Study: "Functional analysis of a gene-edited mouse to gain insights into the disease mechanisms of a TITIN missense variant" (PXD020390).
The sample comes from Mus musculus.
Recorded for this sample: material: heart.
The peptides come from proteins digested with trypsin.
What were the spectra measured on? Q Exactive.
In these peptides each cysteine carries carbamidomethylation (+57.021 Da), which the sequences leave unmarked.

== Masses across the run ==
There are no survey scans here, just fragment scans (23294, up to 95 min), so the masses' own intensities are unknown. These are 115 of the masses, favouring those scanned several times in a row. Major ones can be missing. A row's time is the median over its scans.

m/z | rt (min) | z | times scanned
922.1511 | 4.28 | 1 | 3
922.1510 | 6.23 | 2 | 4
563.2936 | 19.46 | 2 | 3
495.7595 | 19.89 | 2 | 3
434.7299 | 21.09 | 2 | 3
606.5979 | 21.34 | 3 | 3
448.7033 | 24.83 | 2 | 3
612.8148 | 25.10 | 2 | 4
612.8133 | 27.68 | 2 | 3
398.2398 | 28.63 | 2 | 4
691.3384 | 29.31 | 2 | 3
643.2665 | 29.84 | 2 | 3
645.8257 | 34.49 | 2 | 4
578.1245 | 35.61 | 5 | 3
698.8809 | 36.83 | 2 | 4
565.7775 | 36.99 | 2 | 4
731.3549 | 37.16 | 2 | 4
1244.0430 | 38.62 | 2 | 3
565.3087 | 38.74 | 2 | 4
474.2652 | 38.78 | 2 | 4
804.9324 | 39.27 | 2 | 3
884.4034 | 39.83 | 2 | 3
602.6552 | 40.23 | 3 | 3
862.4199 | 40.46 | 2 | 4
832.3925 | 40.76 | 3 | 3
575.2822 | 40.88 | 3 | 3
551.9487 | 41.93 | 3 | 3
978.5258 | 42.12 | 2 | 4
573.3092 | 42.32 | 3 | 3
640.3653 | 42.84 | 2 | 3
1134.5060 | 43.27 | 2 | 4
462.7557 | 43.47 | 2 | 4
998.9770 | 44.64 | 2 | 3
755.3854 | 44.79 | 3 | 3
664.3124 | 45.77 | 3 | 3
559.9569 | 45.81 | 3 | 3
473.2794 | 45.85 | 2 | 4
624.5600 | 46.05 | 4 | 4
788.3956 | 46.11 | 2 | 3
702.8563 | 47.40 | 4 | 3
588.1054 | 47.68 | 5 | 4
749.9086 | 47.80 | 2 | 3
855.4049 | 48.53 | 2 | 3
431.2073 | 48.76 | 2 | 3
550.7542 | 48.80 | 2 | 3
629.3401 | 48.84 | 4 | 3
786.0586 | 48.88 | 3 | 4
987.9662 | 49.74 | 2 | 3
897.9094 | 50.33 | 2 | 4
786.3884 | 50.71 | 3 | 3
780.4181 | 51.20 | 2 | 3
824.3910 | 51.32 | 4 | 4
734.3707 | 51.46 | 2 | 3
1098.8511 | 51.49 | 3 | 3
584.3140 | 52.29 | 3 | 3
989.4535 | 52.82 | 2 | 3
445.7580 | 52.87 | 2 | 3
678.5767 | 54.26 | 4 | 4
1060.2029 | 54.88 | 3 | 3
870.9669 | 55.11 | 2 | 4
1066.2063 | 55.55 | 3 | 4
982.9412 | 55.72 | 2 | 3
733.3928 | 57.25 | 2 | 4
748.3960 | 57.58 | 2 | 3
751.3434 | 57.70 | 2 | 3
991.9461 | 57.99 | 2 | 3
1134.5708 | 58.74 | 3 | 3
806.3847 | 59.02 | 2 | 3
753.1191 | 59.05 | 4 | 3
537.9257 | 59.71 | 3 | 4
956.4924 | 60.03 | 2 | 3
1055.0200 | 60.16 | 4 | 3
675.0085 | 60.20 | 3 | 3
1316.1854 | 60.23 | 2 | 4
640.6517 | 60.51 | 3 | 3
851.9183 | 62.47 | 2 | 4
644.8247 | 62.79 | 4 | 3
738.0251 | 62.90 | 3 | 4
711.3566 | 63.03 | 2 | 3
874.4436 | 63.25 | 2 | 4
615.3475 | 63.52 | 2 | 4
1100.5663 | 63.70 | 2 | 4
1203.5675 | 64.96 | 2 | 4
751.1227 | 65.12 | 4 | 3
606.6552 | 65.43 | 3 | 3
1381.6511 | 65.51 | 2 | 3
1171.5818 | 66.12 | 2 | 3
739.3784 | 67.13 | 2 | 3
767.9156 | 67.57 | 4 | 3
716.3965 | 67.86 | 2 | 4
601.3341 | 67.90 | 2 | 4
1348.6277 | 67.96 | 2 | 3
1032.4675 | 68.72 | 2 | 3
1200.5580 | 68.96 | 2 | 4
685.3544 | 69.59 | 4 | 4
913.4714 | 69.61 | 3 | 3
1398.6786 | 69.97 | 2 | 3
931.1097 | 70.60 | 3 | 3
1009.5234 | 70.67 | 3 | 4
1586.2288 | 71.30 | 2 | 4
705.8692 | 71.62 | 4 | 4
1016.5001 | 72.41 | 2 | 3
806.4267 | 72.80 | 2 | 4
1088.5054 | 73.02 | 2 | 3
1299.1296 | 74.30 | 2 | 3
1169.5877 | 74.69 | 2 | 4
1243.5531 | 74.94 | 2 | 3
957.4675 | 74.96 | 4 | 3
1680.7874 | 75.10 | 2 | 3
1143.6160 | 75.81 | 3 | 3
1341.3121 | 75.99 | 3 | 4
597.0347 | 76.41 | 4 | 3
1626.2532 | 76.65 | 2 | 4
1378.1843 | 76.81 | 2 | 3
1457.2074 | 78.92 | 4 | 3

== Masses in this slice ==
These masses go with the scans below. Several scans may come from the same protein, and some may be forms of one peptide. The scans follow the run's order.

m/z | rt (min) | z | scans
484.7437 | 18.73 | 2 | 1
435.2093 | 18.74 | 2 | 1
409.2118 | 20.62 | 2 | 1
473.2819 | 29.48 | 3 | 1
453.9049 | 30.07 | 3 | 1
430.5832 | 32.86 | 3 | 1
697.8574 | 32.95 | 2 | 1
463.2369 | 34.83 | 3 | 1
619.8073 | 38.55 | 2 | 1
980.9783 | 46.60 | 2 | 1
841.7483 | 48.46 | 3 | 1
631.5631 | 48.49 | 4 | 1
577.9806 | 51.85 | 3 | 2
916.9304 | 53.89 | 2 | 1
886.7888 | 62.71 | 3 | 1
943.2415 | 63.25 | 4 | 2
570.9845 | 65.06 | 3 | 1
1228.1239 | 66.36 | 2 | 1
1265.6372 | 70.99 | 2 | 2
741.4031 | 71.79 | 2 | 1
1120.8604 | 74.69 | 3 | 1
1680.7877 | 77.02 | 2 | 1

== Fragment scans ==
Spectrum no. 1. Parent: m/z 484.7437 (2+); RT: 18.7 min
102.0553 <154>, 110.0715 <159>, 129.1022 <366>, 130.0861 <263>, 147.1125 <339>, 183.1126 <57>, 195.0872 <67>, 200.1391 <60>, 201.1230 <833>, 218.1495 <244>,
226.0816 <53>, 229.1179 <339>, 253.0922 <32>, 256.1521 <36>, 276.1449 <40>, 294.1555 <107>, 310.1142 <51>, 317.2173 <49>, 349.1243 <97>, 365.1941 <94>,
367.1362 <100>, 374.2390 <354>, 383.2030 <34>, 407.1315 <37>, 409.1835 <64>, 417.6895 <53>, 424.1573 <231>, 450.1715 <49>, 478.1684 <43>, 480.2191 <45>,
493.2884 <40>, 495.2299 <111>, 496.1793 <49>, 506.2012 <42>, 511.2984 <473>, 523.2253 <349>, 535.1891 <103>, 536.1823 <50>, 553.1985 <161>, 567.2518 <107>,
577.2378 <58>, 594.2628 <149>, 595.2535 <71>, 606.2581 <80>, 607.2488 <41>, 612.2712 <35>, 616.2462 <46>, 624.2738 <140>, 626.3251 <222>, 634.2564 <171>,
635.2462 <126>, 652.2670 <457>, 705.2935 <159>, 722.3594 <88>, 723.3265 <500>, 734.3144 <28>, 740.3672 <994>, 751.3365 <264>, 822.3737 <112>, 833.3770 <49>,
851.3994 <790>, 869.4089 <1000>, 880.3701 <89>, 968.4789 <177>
Proposed peptide: VENDHGVAK [99%]
Peak assignments: y8 (869.4089), y7 (740.3672), a2 (201.1230), y8-H2O (851.3994), y5 (511.2984), b6 (652.2670), y1-H2O (129.1022), y4 (374.2390), y1 (147.1125), b2 (229.1179), b7 (751.3365), y1-NH3 (130.0861), y2 (218.1495), internal-NDHG (424.1573), y6 (626.3251), precursor (968.4789), b6-H2O (634.2564), H immonium (110.0715), E immonium (102.0553), a6 (624.2738), b6-NH3 (635.2462), b8 (822.3737), internal-HGV (294.1555), internal-NDH (367.1362), internal-HGVA (365.1941), y7-H2O (722.3594), internal-HG (195.0872), internal-DHGV (409.1835), y2-H2O (200.1391), b5-H2O (577.2378), internal-DHG (310.1142), y3 (317.2173), internal-ENDH (496.1793), y5^2+ (256.1521), internal-DH (253.0922), b7-NH3 (734.3144)

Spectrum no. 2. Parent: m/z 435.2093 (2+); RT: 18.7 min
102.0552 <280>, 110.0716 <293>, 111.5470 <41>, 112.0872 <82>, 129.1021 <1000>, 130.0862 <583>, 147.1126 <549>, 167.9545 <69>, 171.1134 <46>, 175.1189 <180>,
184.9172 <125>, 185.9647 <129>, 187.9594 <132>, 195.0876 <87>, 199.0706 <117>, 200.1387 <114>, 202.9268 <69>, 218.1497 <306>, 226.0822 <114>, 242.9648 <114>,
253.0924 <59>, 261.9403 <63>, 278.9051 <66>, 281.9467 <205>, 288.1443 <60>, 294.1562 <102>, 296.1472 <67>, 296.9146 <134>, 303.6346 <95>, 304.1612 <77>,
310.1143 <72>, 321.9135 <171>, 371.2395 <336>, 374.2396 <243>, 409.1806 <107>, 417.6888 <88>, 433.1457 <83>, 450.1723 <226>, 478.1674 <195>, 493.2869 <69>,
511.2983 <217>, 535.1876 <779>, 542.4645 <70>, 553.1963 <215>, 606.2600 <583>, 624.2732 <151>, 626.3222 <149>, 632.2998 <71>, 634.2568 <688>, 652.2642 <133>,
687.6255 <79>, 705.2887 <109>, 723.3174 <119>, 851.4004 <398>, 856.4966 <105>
Relative to scan 1, this peptide measures about 99.07 Da lighter. The peaks in common include scan 1's y1, y2, y4, y5 and y6. Shifted by that mass: that scan's b6 to 553.1963 (b5 here), b7 to 652.2642 (b6 here).
Proposed peptide: ENDHGVAK [99%]
Peak assignments: y1-H2O (129.1021), b5-H2O (535.1876), b6-H2O (634.2568), y1-NH3 (130.0862), y1 (147.1126), y2 (218.1497), H immonium (110.0716), a1 (102.0552), y4 (374.2396), y5 (511.2983), b5 (553.1963), b4-H2O (478.1674), a6 (624.2732), y6 (626.3222), b6 (652.2642), b2-H2O (226.0822), y2-H2O (200.1387), b7-H2O (705.2887), internal-DHGV (409.1806), internal-HGV (294.1562), internal-HG (195.0876), internal-DHG (310.1143), internal-DH (253.0924), internal-VA (171.1134)

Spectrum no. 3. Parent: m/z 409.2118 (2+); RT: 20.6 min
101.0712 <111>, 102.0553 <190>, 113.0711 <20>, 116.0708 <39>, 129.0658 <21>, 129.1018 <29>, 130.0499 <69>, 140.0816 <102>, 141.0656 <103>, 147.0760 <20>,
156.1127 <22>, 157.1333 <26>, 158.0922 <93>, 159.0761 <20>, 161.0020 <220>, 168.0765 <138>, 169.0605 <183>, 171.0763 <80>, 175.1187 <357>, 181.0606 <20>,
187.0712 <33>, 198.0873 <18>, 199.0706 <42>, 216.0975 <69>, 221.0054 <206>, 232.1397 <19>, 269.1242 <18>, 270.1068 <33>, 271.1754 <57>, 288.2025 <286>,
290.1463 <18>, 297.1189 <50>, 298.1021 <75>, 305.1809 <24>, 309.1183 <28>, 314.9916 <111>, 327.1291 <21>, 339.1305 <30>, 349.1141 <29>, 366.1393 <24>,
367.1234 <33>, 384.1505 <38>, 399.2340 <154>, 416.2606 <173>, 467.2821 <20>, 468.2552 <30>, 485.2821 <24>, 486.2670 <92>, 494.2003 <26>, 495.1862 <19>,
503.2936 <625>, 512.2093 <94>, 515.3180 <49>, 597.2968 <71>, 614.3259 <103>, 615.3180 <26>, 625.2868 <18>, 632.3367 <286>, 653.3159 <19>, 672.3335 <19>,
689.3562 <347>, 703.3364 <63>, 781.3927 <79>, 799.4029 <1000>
Proposed peptide: QGESQLR [99%]
Peak assignments: y4 (503.2936), y1 (175.1187), y6 (689.3562), y2 (288.2025), y5 (632.3367), E immonium (102.0553), b2-NH3 (169.0605), y3 (416.2606), y3-NH3 (399.2340), b2-H2O (168.0765), a1 (101.0712), y5-H2O (614.3259), b5-H2O (512.2093), a2 (158.0922), y4-NH3 (486.2670), b3-NH3 (298.1021), internal-SQ (216.0975), y2-NH3 (271.1754), b3-H2O (297.1189), b4-H2O (384.1505), internal-GE (187.0712), y4-H2O (485.2821), internal-GE-CO (159.0761), y6-NH3 (672.3335), b6-H2O (625.2868), internal-SQ-H2O (198.0873)

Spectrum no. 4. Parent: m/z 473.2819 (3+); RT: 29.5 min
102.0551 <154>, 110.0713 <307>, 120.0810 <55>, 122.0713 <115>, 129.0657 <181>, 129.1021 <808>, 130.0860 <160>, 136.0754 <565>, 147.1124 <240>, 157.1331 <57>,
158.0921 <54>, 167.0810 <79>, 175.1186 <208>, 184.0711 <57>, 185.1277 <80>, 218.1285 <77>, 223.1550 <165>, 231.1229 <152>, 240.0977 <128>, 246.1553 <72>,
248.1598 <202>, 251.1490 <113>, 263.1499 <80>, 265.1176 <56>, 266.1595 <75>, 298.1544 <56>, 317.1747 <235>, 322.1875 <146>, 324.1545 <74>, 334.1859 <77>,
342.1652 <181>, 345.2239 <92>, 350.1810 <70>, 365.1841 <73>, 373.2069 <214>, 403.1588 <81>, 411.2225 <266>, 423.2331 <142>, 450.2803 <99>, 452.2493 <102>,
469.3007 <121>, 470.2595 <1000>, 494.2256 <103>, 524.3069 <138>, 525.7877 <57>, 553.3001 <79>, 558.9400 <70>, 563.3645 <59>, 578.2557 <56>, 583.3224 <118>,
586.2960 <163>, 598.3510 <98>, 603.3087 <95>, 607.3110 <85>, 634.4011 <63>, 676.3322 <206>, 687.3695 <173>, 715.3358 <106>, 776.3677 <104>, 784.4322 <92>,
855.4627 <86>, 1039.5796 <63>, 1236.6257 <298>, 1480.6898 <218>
Proposed peptide: KHIAIAWKPPEK [99%]
Peak assignments: y4 (470.2595), y1-H2O (129.1021), H immonium (110.0713), y1 (147.1124), y3 (373.2069), y1-NH3 (130.0860), E immonium (102.0551), internal-HIA (322.1875), y4-H2O (452.2493), b4 (450.2803), y5 (598.3510), y6 (784.4322), y7 (855.4627), b2 (266.1595), internal-PPE (324.1545), b6 (634.4011), b5 (563.3645)

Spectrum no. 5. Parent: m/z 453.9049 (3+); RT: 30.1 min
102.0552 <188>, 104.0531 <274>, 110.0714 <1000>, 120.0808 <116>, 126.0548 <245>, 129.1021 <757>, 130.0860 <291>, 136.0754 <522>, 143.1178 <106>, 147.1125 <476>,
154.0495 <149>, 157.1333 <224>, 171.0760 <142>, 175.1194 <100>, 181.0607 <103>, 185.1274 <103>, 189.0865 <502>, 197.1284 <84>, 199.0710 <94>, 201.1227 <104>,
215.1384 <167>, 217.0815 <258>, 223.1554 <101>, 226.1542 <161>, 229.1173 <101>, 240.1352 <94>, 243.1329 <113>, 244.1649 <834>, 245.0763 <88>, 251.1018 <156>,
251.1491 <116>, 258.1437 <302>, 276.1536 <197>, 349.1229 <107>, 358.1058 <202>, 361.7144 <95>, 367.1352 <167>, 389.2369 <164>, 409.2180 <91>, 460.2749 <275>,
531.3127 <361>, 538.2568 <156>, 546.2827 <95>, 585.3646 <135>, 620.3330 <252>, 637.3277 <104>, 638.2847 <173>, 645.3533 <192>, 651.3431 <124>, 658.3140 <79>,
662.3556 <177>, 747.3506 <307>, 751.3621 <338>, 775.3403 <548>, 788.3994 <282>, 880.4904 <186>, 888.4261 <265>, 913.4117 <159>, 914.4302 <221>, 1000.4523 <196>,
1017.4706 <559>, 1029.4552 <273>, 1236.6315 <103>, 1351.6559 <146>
Proposed peptide: NDHISAHLEVPK [99%]
Peak assignments: H immonium (110.0714), y2 (244.1649), y1-H2O (129.1021), b9 (1017.4706), b7 (775.3403), y1 (147.1125), a7 (747.3506), y1-NH3 (130.0860), b8 (888.4261), b9-NH3 (1000.4523), E immonium (102.0552), y8 (880.4904), b6 (638.2847), b3 (367.1352), y2-H2O (226.1542), y5 (585.3646), b3-H2O (349.1229), y6^2+ (361.7144), internal-HISA (409.2180)

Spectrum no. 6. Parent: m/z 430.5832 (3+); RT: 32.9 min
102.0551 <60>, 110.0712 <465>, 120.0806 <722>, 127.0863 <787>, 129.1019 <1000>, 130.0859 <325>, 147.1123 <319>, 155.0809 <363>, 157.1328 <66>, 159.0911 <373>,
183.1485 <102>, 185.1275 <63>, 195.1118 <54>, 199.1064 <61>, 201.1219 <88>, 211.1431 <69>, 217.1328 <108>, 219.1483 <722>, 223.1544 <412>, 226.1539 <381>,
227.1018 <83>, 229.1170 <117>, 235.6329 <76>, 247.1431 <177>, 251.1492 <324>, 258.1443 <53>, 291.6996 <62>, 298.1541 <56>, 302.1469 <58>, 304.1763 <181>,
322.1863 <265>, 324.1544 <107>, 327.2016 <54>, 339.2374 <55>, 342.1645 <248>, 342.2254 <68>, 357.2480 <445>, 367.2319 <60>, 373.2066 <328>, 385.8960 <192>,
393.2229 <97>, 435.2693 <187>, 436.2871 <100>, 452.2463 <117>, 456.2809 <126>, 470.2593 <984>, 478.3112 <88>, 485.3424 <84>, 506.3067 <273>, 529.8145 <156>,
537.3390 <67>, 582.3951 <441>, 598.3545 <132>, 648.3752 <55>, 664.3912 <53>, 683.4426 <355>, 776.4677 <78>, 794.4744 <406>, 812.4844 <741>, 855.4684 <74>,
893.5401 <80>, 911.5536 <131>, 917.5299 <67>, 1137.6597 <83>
Relative to scan 4, this peptide measures about 128.10 Da lighter. Recurring here: scan 4's y1, y3, y4, y5 and y7. Moved by the same mass: scan 4's b4 to 322.1863 (b3 here), b5 to 435.2693 (b4 here), b6 to 506.3067 (b5 here).
Proposed peptide: HIAIAWKPPEK [99%]
Peak assignments: y1-H2O (129.1019), y4 (470.2593), H immonium (110.0712), a2 (223.1544), W immonium (159.0911), y3 (373.2066), y1-NH3 (130.0859), b2 (251.1492), y1 (147.1123), b5 (506.3067), b3 (322.1863), b4 (435.2693), b3-H2O (304.1763), y5 (598.3545), y4-H2O (452.2463), internal-PPE (324.1544), a5 (478.3112), y4^2+ (235.6329), y7 (855.4684), b8 (917.5299), E immonium (102.0551), y2-H2O (258.1443)

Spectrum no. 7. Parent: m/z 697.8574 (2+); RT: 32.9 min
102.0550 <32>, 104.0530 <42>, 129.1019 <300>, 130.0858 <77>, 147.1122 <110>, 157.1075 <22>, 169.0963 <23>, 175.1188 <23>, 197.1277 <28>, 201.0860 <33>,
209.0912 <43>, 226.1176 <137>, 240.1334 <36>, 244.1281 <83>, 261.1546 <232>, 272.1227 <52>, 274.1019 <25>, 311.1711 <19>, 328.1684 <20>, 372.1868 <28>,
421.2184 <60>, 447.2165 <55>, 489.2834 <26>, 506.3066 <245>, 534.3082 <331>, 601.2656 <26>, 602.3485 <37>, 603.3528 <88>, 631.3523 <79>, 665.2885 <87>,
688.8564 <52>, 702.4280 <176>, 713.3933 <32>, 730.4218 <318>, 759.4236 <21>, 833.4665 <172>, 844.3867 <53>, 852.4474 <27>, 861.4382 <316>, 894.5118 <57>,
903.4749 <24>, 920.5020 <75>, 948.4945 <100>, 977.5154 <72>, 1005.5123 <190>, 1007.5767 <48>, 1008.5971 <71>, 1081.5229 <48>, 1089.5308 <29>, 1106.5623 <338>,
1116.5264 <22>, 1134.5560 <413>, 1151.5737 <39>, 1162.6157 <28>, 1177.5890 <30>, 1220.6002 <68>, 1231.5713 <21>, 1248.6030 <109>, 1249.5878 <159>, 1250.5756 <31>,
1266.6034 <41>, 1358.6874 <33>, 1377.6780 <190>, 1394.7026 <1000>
Proposed peptide: RTYIPVMSGENK [99%]
Peak assignments: precursor (1394.7026), b10 (1134.5560), a10 (1106.5623), b6 (730.4218), y1-H2O (129.1019), y2 (261.1546), b9 (1005.5123), a6 (702.4280), y1 (147.1122), b11 (1248.6030), b8 (948.4945), y6 (665.2885), y2-NH3 (244.1281), b5 (631.3523), y1-NH3 (130.0858), a8 (920.5020), a9 (977.5154), y11-H2O (1220.6002), b3 (421.2184), y4 (447.2165), y8-NH3 (844.3867), precursor-H2O^2+ (688.8564), M immonium (104.0530), b6-NH3 (713.3933), E immonium (102.0550), y3-H2O (372.1868), internal-PVMSGE (601.2656), internal-SGE (274.1019), b11-NH3 (1231.5713), internal-PVM (328.1684)

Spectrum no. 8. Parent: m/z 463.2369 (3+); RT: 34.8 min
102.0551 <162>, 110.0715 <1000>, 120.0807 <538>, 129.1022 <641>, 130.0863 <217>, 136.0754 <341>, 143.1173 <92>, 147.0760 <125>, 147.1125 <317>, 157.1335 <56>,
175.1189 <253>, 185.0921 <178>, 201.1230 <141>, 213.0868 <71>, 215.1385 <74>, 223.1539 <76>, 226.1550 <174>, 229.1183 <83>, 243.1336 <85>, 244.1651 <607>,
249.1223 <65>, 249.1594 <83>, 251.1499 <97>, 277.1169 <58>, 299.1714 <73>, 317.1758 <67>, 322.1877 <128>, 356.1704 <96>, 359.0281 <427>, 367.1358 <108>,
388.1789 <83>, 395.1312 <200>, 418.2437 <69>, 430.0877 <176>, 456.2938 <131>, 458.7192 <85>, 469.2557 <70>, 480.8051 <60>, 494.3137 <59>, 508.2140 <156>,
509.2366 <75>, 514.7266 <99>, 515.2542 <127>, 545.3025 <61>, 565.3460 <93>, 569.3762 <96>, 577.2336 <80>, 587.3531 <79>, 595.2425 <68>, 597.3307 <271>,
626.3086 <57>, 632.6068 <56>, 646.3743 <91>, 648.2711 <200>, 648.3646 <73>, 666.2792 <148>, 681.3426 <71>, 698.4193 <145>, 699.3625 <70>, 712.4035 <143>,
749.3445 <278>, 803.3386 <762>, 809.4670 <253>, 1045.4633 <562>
Compared with scan 5, the neutral mass is about 28.00 Da heavier. Recurring here: that scan's y1 and y2. Moved by the same mass: that scan's b3 to 395.1312, b6 to 666.2792, b7 to 803.3386, b9 to 1045.4633.
Proposed peptide: [+27.9949]-NDHISAHLEVPK [90%]
Peak assignments: H immonium (110.0715), b7 (803.3386), y1-H2O (129.1022), y2 (244.1651), b9 (1045.4633), y1 (147.1125), y1-NH3 (130.0863), b3 (395.1312), b6-H2O (648.2711), y2-H2O (226.1550), E immonium (102.0551), b4 (508.2140), b6 (666.2792), internal-IS (201.1230), internal-AHL (322.1877), a3 (367.1358), b9-NH3^2+ (514.7266), internal-HI (251.1499), b8^2+ (458.7192), internal-LE (243.1336), internal-EV (229.1183), b5-H2O (577.2336), internal-HI-CO (223.1539), internal-LE-CO (215.1385), b5 (595.2425)

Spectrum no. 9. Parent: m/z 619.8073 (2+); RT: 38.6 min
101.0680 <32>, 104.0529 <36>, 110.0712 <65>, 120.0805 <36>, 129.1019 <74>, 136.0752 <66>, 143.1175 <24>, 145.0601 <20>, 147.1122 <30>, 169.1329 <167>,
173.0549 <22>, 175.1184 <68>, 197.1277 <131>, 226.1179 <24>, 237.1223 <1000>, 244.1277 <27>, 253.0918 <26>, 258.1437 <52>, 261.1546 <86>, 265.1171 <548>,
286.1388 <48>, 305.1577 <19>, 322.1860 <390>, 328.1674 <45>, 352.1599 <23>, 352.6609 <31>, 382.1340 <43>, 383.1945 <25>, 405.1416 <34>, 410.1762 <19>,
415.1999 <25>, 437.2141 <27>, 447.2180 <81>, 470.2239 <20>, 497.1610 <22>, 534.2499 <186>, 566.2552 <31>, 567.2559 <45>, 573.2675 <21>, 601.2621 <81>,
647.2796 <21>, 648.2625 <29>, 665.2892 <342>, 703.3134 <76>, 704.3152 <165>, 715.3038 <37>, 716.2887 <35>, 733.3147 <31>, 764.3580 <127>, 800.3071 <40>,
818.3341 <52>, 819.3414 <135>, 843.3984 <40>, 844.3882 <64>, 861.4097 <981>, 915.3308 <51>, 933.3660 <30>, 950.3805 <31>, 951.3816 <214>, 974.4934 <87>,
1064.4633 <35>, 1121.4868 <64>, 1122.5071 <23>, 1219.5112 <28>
Relative to scan 7, the neutral mass is about 156.10 Da lighter. Shared peaks include scan 7's y1, y2, y4 and y6. Shifted by that mass: that scan's b3 to 265.1171 (b2 here).
Proposed peptide: TYIPVMSGENK [99%]
Peak assignments: a2 (237.1223), y8 (861.4097), b2 (265.1171), y6 (665.2892), y5 (534.2499), internal-PV-CO (169.1329), internal-PV (197.1277), y7 (764.3580), y9 (974.4934), y2 (261.1546), y4 (447.2180), internal-PVMSGE (601.2621), y1-H2O (129.1019), Y immonium (136.0752), y8-NH3 (844.3882), internal-PVM (328.1674), y8-H2O (843.3984), M immonium (104.0529), internal-MSGE (405.1416), y1 (147.1122), y6-NH3 (648.2625), y2-NH3 (244.1277), internal-PVMS (415.1999), y6-H2O (647.2796), internal-SG (145.0601)

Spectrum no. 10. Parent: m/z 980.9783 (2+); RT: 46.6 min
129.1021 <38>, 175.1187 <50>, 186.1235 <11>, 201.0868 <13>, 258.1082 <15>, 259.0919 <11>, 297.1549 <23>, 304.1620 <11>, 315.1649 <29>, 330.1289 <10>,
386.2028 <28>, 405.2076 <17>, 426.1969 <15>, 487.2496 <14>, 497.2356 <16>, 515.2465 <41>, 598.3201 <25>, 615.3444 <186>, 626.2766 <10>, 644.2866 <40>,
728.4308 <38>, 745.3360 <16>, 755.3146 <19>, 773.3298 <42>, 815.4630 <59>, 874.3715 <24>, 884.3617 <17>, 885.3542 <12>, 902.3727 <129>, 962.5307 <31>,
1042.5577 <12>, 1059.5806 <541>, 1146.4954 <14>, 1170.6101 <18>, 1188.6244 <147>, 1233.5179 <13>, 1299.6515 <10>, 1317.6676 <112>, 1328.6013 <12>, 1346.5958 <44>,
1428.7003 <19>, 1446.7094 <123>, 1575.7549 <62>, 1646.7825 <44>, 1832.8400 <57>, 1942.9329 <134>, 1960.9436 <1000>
Proposed peptide: KGEAEEEEPFSLPLTER [99%]
Peak assignments: precursor (1960.9436), y9 (1059.5806), y5 (615.3444), y10 (1188.6244), b8 (902.3727), y12 (1446.7094), y11 (1317.6676), y13 (1575.7549), y7 (815.4630), y16 (1832.8400), y1 (175.1187), y14 (1646.7825), b12 (1346.5958), b7 (773.3298), b5 (515.2465), b6 (644.2866), y6 (728.4308), y8 (962.5307), b3 (315.1649), b4 (386.2028), y5-NH3 (598.3201), a8 (874.3715), b3-H2O (297.1549), y12-H2O (1428.7003), b7-H2O (755.3146), y10-H2O (1170.6101), y3 (405.2076), b8-H2O (884.3617), b5-H2O (497.2356), a7 (745.3360), internal-GEA (258.1082), a5 (487.2496), b10 (1146.4954), internal-EA (201.0868), b11 (1233.5179), y9-NH3 (1042.5577), b8-NH3 (885.3542), b12-H2O (1328.6013), y2 (304.1620), b2 (186.1235), internal-EE (259.0919), internal-EAE (330.1289), b6-H2O (626.2766), y11-H2O (1299.6515)

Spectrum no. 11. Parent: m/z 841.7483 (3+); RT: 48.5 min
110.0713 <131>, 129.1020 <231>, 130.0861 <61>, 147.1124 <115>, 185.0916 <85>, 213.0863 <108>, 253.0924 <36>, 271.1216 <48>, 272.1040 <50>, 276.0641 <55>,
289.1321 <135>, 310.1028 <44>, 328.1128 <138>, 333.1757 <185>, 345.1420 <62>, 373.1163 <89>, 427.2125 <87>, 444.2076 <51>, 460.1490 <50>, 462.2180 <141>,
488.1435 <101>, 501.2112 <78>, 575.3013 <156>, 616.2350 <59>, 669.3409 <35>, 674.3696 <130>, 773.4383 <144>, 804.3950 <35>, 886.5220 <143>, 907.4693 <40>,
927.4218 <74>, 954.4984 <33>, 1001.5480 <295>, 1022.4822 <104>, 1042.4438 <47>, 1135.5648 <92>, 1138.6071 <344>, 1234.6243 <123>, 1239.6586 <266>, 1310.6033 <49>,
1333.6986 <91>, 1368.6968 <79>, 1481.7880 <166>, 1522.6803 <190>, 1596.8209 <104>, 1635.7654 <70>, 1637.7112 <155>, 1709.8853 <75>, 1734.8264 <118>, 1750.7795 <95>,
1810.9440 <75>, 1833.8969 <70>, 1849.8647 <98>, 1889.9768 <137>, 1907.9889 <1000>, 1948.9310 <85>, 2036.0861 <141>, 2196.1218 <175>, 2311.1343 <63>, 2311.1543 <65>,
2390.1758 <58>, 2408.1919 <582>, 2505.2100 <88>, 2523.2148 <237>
Proposed peptide: DPDCKPTIDLETHDIVVIEGEK [99%]
Peak assignments: y17 (1907.9889), y21 (2408.1919), y10 (1138.6071), y9 (1001.5480), y11 (1239.6586), precursor (2523.2148), y1-H2O (129.1020), b13 (1522.6803), y3 (333.1757), y19 (2196.1218), y13 (1481.7880), y5 (575.3013), b14 (1637.7112), y7 (773.4383), y8 (886.5220), y18 (2036.0861), y4 (462.2180), b3 (328.1128), y17-H2O (1889.9768), internal-CK (289.1321), H immonium (110.0713), y6 (674.3696), y1 (147.1124), b2 (213.0863), y14 (1596.8209), b4 (488.1435), b16 (1849.8647), b15 (1750.7795), internal-PDC (373.1163), b17 (1948.9310), a2 (185.0916), y12 (1368.6968), internal-PDCK (501.2112), y16 (1810.9440), y15 (1709.8853), b8 (927.4218), y20 (2311.1543), y1-NH3 (130.0861), b5 (616.2350), y21-H2O (2390.1758), internal-DC (276.0641), y4-H2O (444.2076), a4 (460.1490), b9 (1042.4438), b3-H2O (310.1028), internal-HD (253.0924), internal-PTIDLE (669.3409), y17^2+ (954.4984)

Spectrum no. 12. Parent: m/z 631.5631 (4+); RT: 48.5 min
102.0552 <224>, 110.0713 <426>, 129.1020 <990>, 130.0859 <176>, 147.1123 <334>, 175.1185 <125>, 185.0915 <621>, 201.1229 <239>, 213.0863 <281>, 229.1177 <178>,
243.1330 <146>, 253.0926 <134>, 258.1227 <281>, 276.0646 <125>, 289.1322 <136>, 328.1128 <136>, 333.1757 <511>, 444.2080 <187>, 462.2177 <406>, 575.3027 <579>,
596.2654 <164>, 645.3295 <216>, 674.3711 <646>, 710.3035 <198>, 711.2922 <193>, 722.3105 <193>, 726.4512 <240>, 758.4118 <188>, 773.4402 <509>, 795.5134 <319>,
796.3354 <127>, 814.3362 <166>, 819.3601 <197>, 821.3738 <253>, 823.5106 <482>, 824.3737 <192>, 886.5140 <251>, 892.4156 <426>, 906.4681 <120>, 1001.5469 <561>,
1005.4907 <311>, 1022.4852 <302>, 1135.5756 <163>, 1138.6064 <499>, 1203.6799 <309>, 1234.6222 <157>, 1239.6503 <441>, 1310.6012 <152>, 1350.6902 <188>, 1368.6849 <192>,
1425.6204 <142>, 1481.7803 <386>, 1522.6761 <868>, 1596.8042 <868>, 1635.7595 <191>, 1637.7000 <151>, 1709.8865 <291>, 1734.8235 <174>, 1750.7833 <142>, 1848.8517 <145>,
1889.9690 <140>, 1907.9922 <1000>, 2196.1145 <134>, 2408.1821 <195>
The same neutral mass as scan 11, in a different charge state and at about the same time. Shared peaks include that scan's y11, y12, y13, y14, y15, y17, y19 and y21.
Proposed peptide: DPDCKPTIDLETHDIVVIEGEK [99%]
Peak assignments: y17 (1907.9922), y1-H2O (129.1020), b13 (1522.6761), y14 (1596.8042), y6 (674.3711), a2 (185.0915), y5 (575.3027), y9 (1001.5469), y3 (333.1757), y7 (773.4402), y10 (1138.6064), y11 (1239.6503), H immonium (110.0713), y4 (462.2177), y13 (1481.7803), y1 (147.1123), y15 (1709.8865), b2 (213.0863), y8 (886.5140), internal-ID-CO (201.1229), E immonium (102.0552), b14^2+ (819.3601), y21 (2408.1821), y12 (1368.6849), y12-H2O (1350.6902), y4-H2O (444.2080), internal-ID (229.1177), y1-NH3 (130.0859), b7 (814.3362), b14 (1637.7000), internal-LE (243.1330), b15 (1750.7833), y17-H2O (1889.9690), b3 (328.1128), internal-CK (289.1322), internal-HD (253.0926), y19 (2196.1145), b7-H2O (796.3354), internal-DC (276.0646)

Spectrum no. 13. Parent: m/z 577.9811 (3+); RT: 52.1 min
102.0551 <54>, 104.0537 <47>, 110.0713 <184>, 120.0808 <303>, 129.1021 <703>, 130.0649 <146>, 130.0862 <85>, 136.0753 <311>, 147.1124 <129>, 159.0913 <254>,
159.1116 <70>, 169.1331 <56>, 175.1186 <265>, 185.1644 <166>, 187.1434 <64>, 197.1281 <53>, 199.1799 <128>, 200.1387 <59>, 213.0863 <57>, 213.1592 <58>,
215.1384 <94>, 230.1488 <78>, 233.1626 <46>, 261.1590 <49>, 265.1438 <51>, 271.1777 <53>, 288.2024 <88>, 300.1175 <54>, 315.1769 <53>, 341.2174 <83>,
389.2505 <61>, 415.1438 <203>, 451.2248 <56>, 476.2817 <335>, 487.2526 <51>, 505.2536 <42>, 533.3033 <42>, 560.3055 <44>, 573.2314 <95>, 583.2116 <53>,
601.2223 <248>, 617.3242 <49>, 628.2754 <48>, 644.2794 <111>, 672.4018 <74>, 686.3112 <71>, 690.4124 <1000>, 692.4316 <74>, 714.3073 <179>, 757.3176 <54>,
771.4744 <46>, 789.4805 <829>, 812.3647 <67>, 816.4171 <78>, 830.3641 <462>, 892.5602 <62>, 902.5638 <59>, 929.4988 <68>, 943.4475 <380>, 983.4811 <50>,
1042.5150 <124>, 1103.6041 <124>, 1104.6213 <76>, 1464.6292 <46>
Proposed peptide: TKPDSDWIVITSTLR [99%]
Peak assignments: y6 (690.4124), y7 (789.4805), b7 (830.3641), b8 (943.4475), y4 (476.2817), y1 (175.1186), W immonium (159.0913), internal-PDSDW (601.2223), internal-PDSD (415.1438), internal-PDSDWI (714.3073), internal-IV-CO (185.1644), b9 (1042.5150), internal-IT (215.1384), y2 (288.2024), b2 (230.1488), y6-H2O (672.4018), internal-IT-CO (187.1434), y3 (389.2505), y8 (902.5638), internal-IV (213.1592), internal-PD (213.0863), internal-PDS (300.1175), y2-NH3 (271.1777), internal-IT-H2O (197.1281), y7-H2O (771.4744), y5-NH3 (560.3055)

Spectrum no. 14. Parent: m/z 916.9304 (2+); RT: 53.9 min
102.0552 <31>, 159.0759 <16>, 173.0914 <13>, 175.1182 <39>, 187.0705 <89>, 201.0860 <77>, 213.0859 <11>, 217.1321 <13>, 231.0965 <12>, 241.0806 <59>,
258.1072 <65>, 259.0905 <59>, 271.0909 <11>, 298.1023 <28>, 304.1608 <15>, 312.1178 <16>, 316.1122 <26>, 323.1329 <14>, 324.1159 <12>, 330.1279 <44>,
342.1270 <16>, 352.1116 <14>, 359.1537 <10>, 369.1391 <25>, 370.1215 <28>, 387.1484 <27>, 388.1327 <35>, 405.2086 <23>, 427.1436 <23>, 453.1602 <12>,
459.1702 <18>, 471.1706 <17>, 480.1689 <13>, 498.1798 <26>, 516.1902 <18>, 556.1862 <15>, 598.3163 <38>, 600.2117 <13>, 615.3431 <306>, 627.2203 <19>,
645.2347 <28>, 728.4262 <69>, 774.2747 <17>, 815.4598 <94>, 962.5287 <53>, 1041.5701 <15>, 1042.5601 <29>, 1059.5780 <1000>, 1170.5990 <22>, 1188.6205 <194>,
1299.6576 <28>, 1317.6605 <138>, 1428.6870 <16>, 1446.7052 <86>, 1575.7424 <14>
Relative to scan 10, the neutral mass is about 128.10 Da lighter. The peaks in common include scan 10's y6, y7, y8, y9, y10, y11, y12 and y13. Shifted by that mass: that scan's b3 to 187.0705 (b2 here), b4 to 258.1072 (b3 here), b5 to 387.1484 (b4 here), b6 to 516.1902 (b5 here), b7 to 645.2347 (b6 here).
Proposed peptide: GEAEEEEPFSLPLTER [99%]
Peak assignments: y9 (1059.5780), y5 (615.3431), y10 (1188.6205), y11 (1317.6605), y7 (815.4598), b2 (187.0705), y12 (1446.7052), internal-EA (201.0860), y6 (728.4262), b3 (258.1072), internal-EE-H2O (241.0806), internal-EE (259.0905), y8 (962.5287), internal-EAE (330.1279), y1 (175.1182), y5-NH3 (598.3163), internal-EEE (388.1327), E immonium (102.0552), y9-NH3 (1042.5601), y11-H2O (1299.6576), b6 (645.2347), internal-EEE-H2O (370.1215), b4 (387.1484), b5-H2O (498.1798), b4-H2O (369.1391), y3 (405.2086), b6-H2O (627.2203), internal-EAEE (459.1702), b5 (516.1902), b7 (774.2747), internal-EAE-H2O (312.1178), a2 (159.0759), y12-H2O (1428.6870), y9-H2O (1041.5701), y2 (304.1608), y13 (1575.7424), internal-EA-CO (173.0914), internal-TE (231.0965), internal-TE-H2O (213.0859), a4 (359.1537)

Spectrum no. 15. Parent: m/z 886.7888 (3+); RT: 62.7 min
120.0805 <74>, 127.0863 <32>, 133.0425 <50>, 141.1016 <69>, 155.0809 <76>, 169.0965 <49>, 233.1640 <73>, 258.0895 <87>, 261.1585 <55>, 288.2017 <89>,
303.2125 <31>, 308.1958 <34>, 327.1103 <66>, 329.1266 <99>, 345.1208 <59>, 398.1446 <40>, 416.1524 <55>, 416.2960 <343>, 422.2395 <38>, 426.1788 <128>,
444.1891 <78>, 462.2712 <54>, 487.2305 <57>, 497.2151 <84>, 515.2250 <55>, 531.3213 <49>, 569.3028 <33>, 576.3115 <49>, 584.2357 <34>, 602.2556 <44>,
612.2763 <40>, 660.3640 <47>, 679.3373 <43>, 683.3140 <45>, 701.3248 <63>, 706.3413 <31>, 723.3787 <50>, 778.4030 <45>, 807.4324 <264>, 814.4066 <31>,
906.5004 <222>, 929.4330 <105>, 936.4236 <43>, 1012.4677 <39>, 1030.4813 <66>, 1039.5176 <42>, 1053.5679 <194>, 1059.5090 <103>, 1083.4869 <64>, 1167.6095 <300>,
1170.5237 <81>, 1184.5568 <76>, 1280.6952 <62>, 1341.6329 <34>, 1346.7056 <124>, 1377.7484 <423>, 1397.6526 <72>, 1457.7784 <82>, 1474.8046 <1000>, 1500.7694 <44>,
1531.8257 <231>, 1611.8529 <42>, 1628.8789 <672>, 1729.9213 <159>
Proposed peptide: APCSVSVLDTPGPPINFVFEDIRK [98%]
Peak assignments: y12 (1474.8046), y14 (1628.8789), y11 (1377.7484), y3 (416.2960), y9 (1167.6095), y6 (807.4324), y13 (1531.8257), y7 (906.5004), y8 (1053.5679), y15 (1729.9213), b9 (929.4330), b3 (329.1266), internal-PC (258.0895), b5-H2O (497.2151), y12-NH3 (1457.7784), internal-PCSV (444.1891), b12 (1184.5568), internal-PG (155.0809), F immonium (120.0805), a2 (141.1016), b10 (1030.4813), internal-PCS-H2O (327.1103), b7 (701.3248), y10 (1280.6952), internal-PCS (345.1208), a5 (487.2305), b5 (515.2250), internal-PGPPI (462.2712), C(cam) immonium (133.0425), internal-PGPPIN (576.3115), b2 (169.0965), y4 (531.3213), y5 (660.3640), b7-H2O (683.3140), b6 (602.2556), y14-NH3 (1611.8529), b4-H2O (398.1446), b10-H2O (1012.4677), internal-PPIN (422.2395), internal-PPI (308.1958), internal-PPINF (569.3028), internal-PG-CO (127.0863), b8 (814.4066), y2 (303.2125)

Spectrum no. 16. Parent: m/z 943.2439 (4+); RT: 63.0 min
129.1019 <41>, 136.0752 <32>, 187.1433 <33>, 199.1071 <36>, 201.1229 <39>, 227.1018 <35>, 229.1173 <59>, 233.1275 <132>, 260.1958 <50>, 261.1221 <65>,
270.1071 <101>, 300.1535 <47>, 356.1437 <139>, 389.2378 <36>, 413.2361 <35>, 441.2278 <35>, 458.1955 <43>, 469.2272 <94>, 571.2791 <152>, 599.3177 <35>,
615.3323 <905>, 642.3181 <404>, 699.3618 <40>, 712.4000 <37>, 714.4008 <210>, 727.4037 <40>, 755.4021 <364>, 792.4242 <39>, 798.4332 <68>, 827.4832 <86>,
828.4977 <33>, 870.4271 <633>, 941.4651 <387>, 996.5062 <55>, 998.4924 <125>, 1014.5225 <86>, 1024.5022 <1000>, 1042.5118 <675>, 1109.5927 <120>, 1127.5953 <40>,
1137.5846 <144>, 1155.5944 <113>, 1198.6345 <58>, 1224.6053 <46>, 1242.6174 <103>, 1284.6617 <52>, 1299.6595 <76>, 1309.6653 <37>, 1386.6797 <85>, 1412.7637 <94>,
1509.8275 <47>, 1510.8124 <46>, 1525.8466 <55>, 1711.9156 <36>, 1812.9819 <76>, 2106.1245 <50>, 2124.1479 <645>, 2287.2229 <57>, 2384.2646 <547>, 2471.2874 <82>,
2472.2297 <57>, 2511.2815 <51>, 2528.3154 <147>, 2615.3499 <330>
Proposed peptide: RGDEIALDATISGSPYPTITWIKDENVIVPEEIK [99%]
Peak assignments: b10-H2O (1024.5022), y5 (615.3323), b10 (1042.5118), y18 (2124.1479), b8 (870.4271), y20 (2384.2646), b6 (642.3181), b9 (941.4651), b7 (755.4021), y23 (2615.3499), y6 (714.4008), b5 (571.2791), y22 (2528.3154), b11-H2O (1137.5846), internal-PEE (356.1437), internal-PY-CO (233.1275), b11 (1155.5944), b12 (1242.6174), y12 (1412.7637), internal-PEEI (469.2272), y7 (827.4832), a10 (1014.5225), b14 (1386.6797), y21 (2471.2874), y15 (1812.9819), b13 (1299.6595), internal-PY (261.1221), internal-LD (229.1173), y19 (2287.2229), y13 (1525.8466), y11 (1284.6617), y22-NH3 (2511.2815), y18-H2O (2106.1245), y2 (260.1958), internal-ALD (300.1535), b12-H2O (1224.6053), b4 (458.1955), y1-H2O (129.1019), a11 (1127.5953), a7 (727.4037), internal-IS (201.1229), internal-PTITWI (712.4000), y14 (1711.9156), internal-PT (199.1071), y3 (389.2378), internal-PTITW (599.3177), internal-PE (227.1018), internal-IALD (413.2361), Y immonium (136.0752)

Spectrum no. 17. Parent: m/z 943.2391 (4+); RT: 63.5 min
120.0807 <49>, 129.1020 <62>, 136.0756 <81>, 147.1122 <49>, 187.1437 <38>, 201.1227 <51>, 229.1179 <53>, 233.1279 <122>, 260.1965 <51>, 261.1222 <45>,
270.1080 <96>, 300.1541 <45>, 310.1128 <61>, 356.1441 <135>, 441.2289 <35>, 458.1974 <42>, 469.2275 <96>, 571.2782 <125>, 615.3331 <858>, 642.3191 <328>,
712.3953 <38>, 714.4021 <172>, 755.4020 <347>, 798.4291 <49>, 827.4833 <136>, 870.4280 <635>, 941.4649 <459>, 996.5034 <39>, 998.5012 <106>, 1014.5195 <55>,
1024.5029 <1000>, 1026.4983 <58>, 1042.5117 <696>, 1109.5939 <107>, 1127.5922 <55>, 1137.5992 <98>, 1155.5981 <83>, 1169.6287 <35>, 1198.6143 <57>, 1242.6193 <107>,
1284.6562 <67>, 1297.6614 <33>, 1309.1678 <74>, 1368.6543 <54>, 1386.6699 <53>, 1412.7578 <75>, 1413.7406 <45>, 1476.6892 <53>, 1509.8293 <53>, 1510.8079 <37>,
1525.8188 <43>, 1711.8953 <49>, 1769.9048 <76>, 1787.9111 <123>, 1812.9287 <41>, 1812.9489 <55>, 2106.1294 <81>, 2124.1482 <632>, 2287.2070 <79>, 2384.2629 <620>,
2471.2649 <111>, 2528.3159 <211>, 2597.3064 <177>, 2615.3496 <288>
Same precursor as scan 16 and at about the same time. Recurring here: that scan's y14, y15, y18, y19, y20, y21, y22 and y23.
Proposed peptide: RGDEIALDATISGSPYPTITWIKDENVIVPEEIK [90%]
Peak assignments: b10-H2O (1024.5029), y5 (615.3331), b10 (1042.5117), b8 (870.4280), y18 (2124.1482), y20 (2384.2629), b9 (941.4649), b7 (755.4020), b6 (642.3191), y23 (2615.3496), y22 (2528.3159), y23-H2O (2597.3064), y6 (714.4021), y7 (827.4833), internal-PEE (356.1441), b5 (571.2782), internal-PY-CO (233.1279), y21 (2471.2649), b12 (1242.6193), b11-H2O (1137.5992), internal-PEEI (469.2275), b11 (1155.5981), Y immonium (136.0756), y18-H2O (2106.1294), y19 (2287.2070), y32-H2O^2+ (1769.9048), y12 (1412.7578), y11 (1284.6562), y1-H2O (129.1020), a10 (1014.5195), y15 (1812.9489), b14-H2O (1368.6543), internal-LD (229.1179), b14 (1386.6699), internal-IS (201.1227), y2 (260.1965), y14 (1711.8953), y1 (147.1122), internal-PY (261.1222), internal-ALD (300.1541), b4 (458.1974), internal-PTITWI (712.3953), y10 (1169.6287)

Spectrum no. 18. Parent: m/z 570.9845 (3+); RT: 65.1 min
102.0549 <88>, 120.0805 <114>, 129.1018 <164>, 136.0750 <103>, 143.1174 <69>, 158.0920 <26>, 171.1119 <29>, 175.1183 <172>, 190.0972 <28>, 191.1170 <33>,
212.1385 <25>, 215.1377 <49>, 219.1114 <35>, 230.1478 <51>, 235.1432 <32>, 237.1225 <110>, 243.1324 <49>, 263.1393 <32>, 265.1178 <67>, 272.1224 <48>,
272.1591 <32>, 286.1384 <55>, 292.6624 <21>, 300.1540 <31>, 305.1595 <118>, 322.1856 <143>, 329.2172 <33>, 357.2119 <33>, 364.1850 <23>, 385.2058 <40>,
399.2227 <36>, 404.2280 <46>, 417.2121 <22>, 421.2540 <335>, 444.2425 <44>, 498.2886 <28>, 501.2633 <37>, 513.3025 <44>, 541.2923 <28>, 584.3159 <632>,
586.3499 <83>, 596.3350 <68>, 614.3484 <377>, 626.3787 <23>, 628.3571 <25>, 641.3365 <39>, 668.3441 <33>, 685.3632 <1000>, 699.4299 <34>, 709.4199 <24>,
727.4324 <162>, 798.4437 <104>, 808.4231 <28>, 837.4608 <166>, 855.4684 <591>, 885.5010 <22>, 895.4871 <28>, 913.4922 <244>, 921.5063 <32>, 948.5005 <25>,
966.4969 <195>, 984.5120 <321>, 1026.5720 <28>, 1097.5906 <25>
Proposed peptide: TKVDGLLEGLTYVFR [99%]
Peak assignments: y5 (685.3632), y4 (584.3159), y7 (855.4684), b6 (614.3484), y3 (421.2540), y8 (984.5120), b9 (913.4922), y8-H2O (966.4969), y1 (175.1183), y7-H2O (837.4608), b7 (727.4324), y2 (322.1856), y2-NH3 (305.1595), F immonium (120.0805), internal-TY-CO (237.1225), y6 (798.4437), Y immonium (136.0750), E immonium (102.0549), a6 (586.3499), internal-GL-CO (143.1174), b6-H2O (596.3350), internal-TY (265.1178), internal-DGL (286.1384), b2 (230.1478), internal-LE (243.1324), internal-LT (215.1377), internal-VDG (272.1224), y3-NH3 (404.2280), b4 (444.2425), internal-VDGL (385.2058), b5 (501.2633), internal-DGLL (399.2227), b3 (329.2172), y5-NH3 (668.3441), internal-YV-CO (235.1432), internal-YV (263.1393), internal-GLT (272.1591), internal-LEG (300.1540), internal-GL (171.1119), b9-H2O (895.4871), b10 (1026.5720), y1-NH3 (158.0920), y9 (1097.5906), b2-H2O (212.1385), b7-H2O (709.4199), internal-TYV (364.1850), a9 (885.5010), y4^2+ (292.6624)

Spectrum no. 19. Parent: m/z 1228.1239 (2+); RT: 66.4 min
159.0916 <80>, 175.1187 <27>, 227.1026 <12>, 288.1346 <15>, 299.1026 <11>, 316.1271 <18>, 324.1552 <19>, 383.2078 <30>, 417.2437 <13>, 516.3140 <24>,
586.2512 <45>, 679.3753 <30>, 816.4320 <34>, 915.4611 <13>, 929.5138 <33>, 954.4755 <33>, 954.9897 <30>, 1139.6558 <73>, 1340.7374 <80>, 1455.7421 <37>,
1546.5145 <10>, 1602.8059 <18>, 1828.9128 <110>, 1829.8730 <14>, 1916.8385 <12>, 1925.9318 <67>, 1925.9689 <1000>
Proposed peptide: LTWEPPEFDGGSPILHYVLER [99%]
Peak assignments: y17 (1925.9689), y16 (1828.9128), W immonium (159.0916), y12 (1340.7374), y9 (1139.6558), internal-PPEFD (586.2512), y13 (1455.7421), y6 (816.4320), y7 (929.5138), y17-H2O^2+ (954.4755), y5 (679.3753), y17-NH3^2+ (954.9897), b3-H2O (383.2078), y1 (175.1187), y4 (516.3140), internal-EPP (324.1552), internal-WE (316.1271), y14 (1602.8059), internal-TW (288.1346), y3 (417.2437), internal-EP (227.1026)

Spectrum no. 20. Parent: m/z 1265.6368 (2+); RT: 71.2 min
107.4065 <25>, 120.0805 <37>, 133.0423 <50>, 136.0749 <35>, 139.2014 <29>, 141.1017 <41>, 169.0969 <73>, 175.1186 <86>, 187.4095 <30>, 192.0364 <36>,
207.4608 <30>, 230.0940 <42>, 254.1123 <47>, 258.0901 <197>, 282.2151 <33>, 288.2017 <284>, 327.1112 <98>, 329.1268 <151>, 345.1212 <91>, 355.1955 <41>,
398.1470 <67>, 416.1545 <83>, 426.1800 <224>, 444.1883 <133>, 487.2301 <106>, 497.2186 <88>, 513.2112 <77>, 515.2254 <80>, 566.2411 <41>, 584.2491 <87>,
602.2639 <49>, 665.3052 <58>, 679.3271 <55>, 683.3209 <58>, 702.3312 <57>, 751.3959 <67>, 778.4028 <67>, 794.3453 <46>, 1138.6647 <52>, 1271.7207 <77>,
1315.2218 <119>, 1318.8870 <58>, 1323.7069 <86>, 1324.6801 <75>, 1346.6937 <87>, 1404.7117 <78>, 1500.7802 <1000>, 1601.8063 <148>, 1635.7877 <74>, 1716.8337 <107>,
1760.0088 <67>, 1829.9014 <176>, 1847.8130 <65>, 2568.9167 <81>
Compared with scan 15, this peptide measures about 128.09 Da lighter. Shared peaks include scan 15's b2, b3, b5 and b6. Moved by the same mass: that scan's y3 to 288.2017 (y2 here), y7 to 778.4028 (y6 here), y12 to 1346.6937 (y11 here), y14 to 1500.7802 (y13 here), y15 to 1601.8063 (y14 here).
Proposed peptide: APCSVSVLDTPGPPINFVFEDIR [99%]
Peak assignments: y13 (1500.7802), y2 (288.2017), internal-PC (258.0901), y16 (1829.9014), b3 (329.1268), y14 (1601.8063), internal-PCSV (444.1883), y15 (1716.8337), a5 (487.2301), internal-PCS-H2O (327.1112), internal-PCS (345.1212), b5-H2O (497.2186), y11 (1346.6937), b6-H2O (584.2491), y1 (175.1186), b4 (416.1545), b5 (515.2254), b2 (169.0969), y6 (778.4028), b4-H2O (398.1470), b7-H2O (683.3209), y5 (679.3271), C(cam) immonium (133.0423), b6 (602.2639), internal-PC-CO (230.0940), a2 (141.1017), F immonium (120.0805)

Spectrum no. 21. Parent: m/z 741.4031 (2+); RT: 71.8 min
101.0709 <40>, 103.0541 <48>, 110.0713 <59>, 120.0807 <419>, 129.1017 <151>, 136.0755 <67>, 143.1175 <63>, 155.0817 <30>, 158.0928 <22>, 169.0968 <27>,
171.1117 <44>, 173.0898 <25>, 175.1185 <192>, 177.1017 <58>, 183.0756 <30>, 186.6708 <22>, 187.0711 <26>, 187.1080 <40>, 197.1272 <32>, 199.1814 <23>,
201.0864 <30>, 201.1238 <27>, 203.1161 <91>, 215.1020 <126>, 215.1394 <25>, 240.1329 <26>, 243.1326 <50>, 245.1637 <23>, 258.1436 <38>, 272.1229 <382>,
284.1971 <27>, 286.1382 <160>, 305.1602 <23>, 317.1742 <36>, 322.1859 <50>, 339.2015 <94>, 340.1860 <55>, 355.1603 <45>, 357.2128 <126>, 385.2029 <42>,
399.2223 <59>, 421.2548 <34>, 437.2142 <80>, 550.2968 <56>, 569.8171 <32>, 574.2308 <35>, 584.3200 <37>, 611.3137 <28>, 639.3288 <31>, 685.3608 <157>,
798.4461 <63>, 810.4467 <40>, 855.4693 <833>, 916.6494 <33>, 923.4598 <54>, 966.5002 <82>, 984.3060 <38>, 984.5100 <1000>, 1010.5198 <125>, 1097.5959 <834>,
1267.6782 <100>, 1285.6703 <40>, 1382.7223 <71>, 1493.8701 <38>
Against scan 18, the neutral mass is about 229.14 Da lighter. The peaks in common include that scan's y2, y3, y4, y5, y6, y7, y8 and y9. Moved by the same mass: that scan's b4 to 215.1020 (b2 here), b5 to 272.1229 (b3 here), b6 to 385.2029 (b4 here).
Proposed peptide: VDGLLEGLTYVFR [99%]
Peak assignments: y8 (984.5100), y9 (1097.5959), y7 (855.4693), F immonium (120.0807), b3 (272.1229), y1 (175.1185), internal-DGL (286.1382), y5 (685.3608), b2 (215.1020), a4 (357.2128), y8-H2O (966.5002), y12 (1382.7223), Y immonium (136.0755), y6 (798.4461), internal-GL-CO (143.1175), internal-DGLL (399.2223), internal-LE (243.1326), y2 (322.1859), internal-GL (171.1117), b4 (385.2029), a2 (187.1080), y4 (584.3200), y3 (421.2548), internal-LT-H2O (197.1272), internal-GLL (284.1971), internal-EG (187.0711), internal-LT (215.1394), y2-NH3 (305.1602), y1-NH3 (158.0928)

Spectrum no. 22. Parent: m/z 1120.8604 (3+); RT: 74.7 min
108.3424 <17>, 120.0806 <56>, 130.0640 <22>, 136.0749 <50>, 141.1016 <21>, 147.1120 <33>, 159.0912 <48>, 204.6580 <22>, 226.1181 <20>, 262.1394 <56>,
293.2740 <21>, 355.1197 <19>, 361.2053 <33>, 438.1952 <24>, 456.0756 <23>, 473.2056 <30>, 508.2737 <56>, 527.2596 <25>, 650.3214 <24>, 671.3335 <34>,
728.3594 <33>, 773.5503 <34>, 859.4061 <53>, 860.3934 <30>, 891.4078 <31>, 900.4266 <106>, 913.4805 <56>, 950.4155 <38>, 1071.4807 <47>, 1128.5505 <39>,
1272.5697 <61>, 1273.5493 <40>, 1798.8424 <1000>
Proposed peptide: VADTSSTTIELEWEPPAFNGGGEIMGYFVDK [90%]
Peak assignments: y17 (1798.8424), y12 (1272.5697), y2 (262.1394), y4 (508.2737), F immonium (120.0806), y7 (859.4061), Y immonium (136.0749), W immonium (159.0912), y5 (671.3335), y6 (728.3594), y3 (361.2053), y1 (147.1120), y17-NH3^2+ (891.4078), internal-PPAFN (527.2596)

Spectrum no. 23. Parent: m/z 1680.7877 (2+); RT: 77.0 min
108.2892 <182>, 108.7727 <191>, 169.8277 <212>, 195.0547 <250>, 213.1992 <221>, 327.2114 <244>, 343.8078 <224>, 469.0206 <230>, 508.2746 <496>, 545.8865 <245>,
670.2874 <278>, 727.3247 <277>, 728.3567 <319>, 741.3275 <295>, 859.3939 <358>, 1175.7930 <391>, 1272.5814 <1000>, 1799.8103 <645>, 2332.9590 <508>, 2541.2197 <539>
The same neutral mass as scan 22, at another charge, but 2 min later. Recurring here: that scan's y4, y6, y7 and y12.
Proposed peptide: VADTSSTTIELEWEPPAFNGGGEIMGYFVDK [60%]; or something else [40%]
Peak assignments: y12 (1272.5814), y4 (508.2746), y7 (859.3939), y6 (728.3567)

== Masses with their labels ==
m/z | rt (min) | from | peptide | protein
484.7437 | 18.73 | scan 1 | VENDHGVAK | Ttn
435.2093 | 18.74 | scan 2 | ENDHGVAK | Ttn
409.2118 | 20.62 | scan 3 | QGESQLR | Ttn
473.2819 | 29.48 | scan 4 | KHIAIAWKPPEK | Ttn
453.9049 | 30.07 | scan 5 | NDHISAHLEVPK | Ttn
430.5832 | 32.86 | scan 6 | HIAIAWKPPEK | Ttn
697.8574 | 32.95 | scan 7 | RTYIPVMSGENK | Ttn
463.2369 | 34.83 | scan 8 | [+27.9949]-NDHISAHLEVPK | Ttn
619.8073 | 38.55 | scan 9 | TYIPVMSGENK | Ttn
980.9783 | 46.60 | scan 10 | KGEAEEEEPFSLPLTER | Ttn
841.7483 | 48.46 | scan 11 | DPDCKPTIDLETHDIVVIEGEK | Ttn
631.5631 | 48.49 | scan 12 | DPDCKPTIDLETHDIVVIEGEK | Ttn
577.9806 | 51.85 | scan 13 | TKPDSDWIVITSTLR | Ttn
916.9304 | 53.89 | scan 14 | GEAEEEEPFSLPLTER | Ttn
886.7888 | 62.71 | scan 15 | APCSVSVLDTPGPPINFVFEDIRK | Ttn
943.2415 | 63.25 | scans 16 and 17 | RGDEIALDATISGSPYPTITWIKDENVIVPEEIK | Ttn
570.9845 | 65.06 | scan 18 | TKVDGLLEGLTYVFR | Ttn
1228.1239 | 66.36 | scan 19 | LTWEPPEFDGGSPILHYVLER | Ttn
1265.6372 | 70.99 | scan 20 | APCSVSVLDTPGPPINFVFEDIR | Ttn
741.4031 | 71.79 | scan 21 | VDGLLEGLTYVFR | Ttn
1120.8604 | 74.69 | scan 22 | VADTSSTTIELEWEPPAFNGGGEIMGYFVDK | Ttn
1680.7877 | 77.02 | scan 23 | VADTSSTTIELEWEPPAFNGGGEIMGYFVDK (uncertain) | Ttn, if the peptide is right

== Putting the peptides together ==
- Scans 1, 2, 3, 4, 5, 6, 7, 8, 9, 10, 11, 12, 13, 14, 15, 16, 17, 18, 19, 20, 21 and 22: 19 peptides of Titin (Ttn, A2ASS6). These scans cover residues 16088-16099, 16171-16192, 16226-16237, 16287-16307, 16313-16324, 16482-16515, 16526-16542, 16550-16556, 16572-16604, 16633-16647, 16750-16764 and 16799-16829 of its 35213 residues. Scan 23 may belong here too.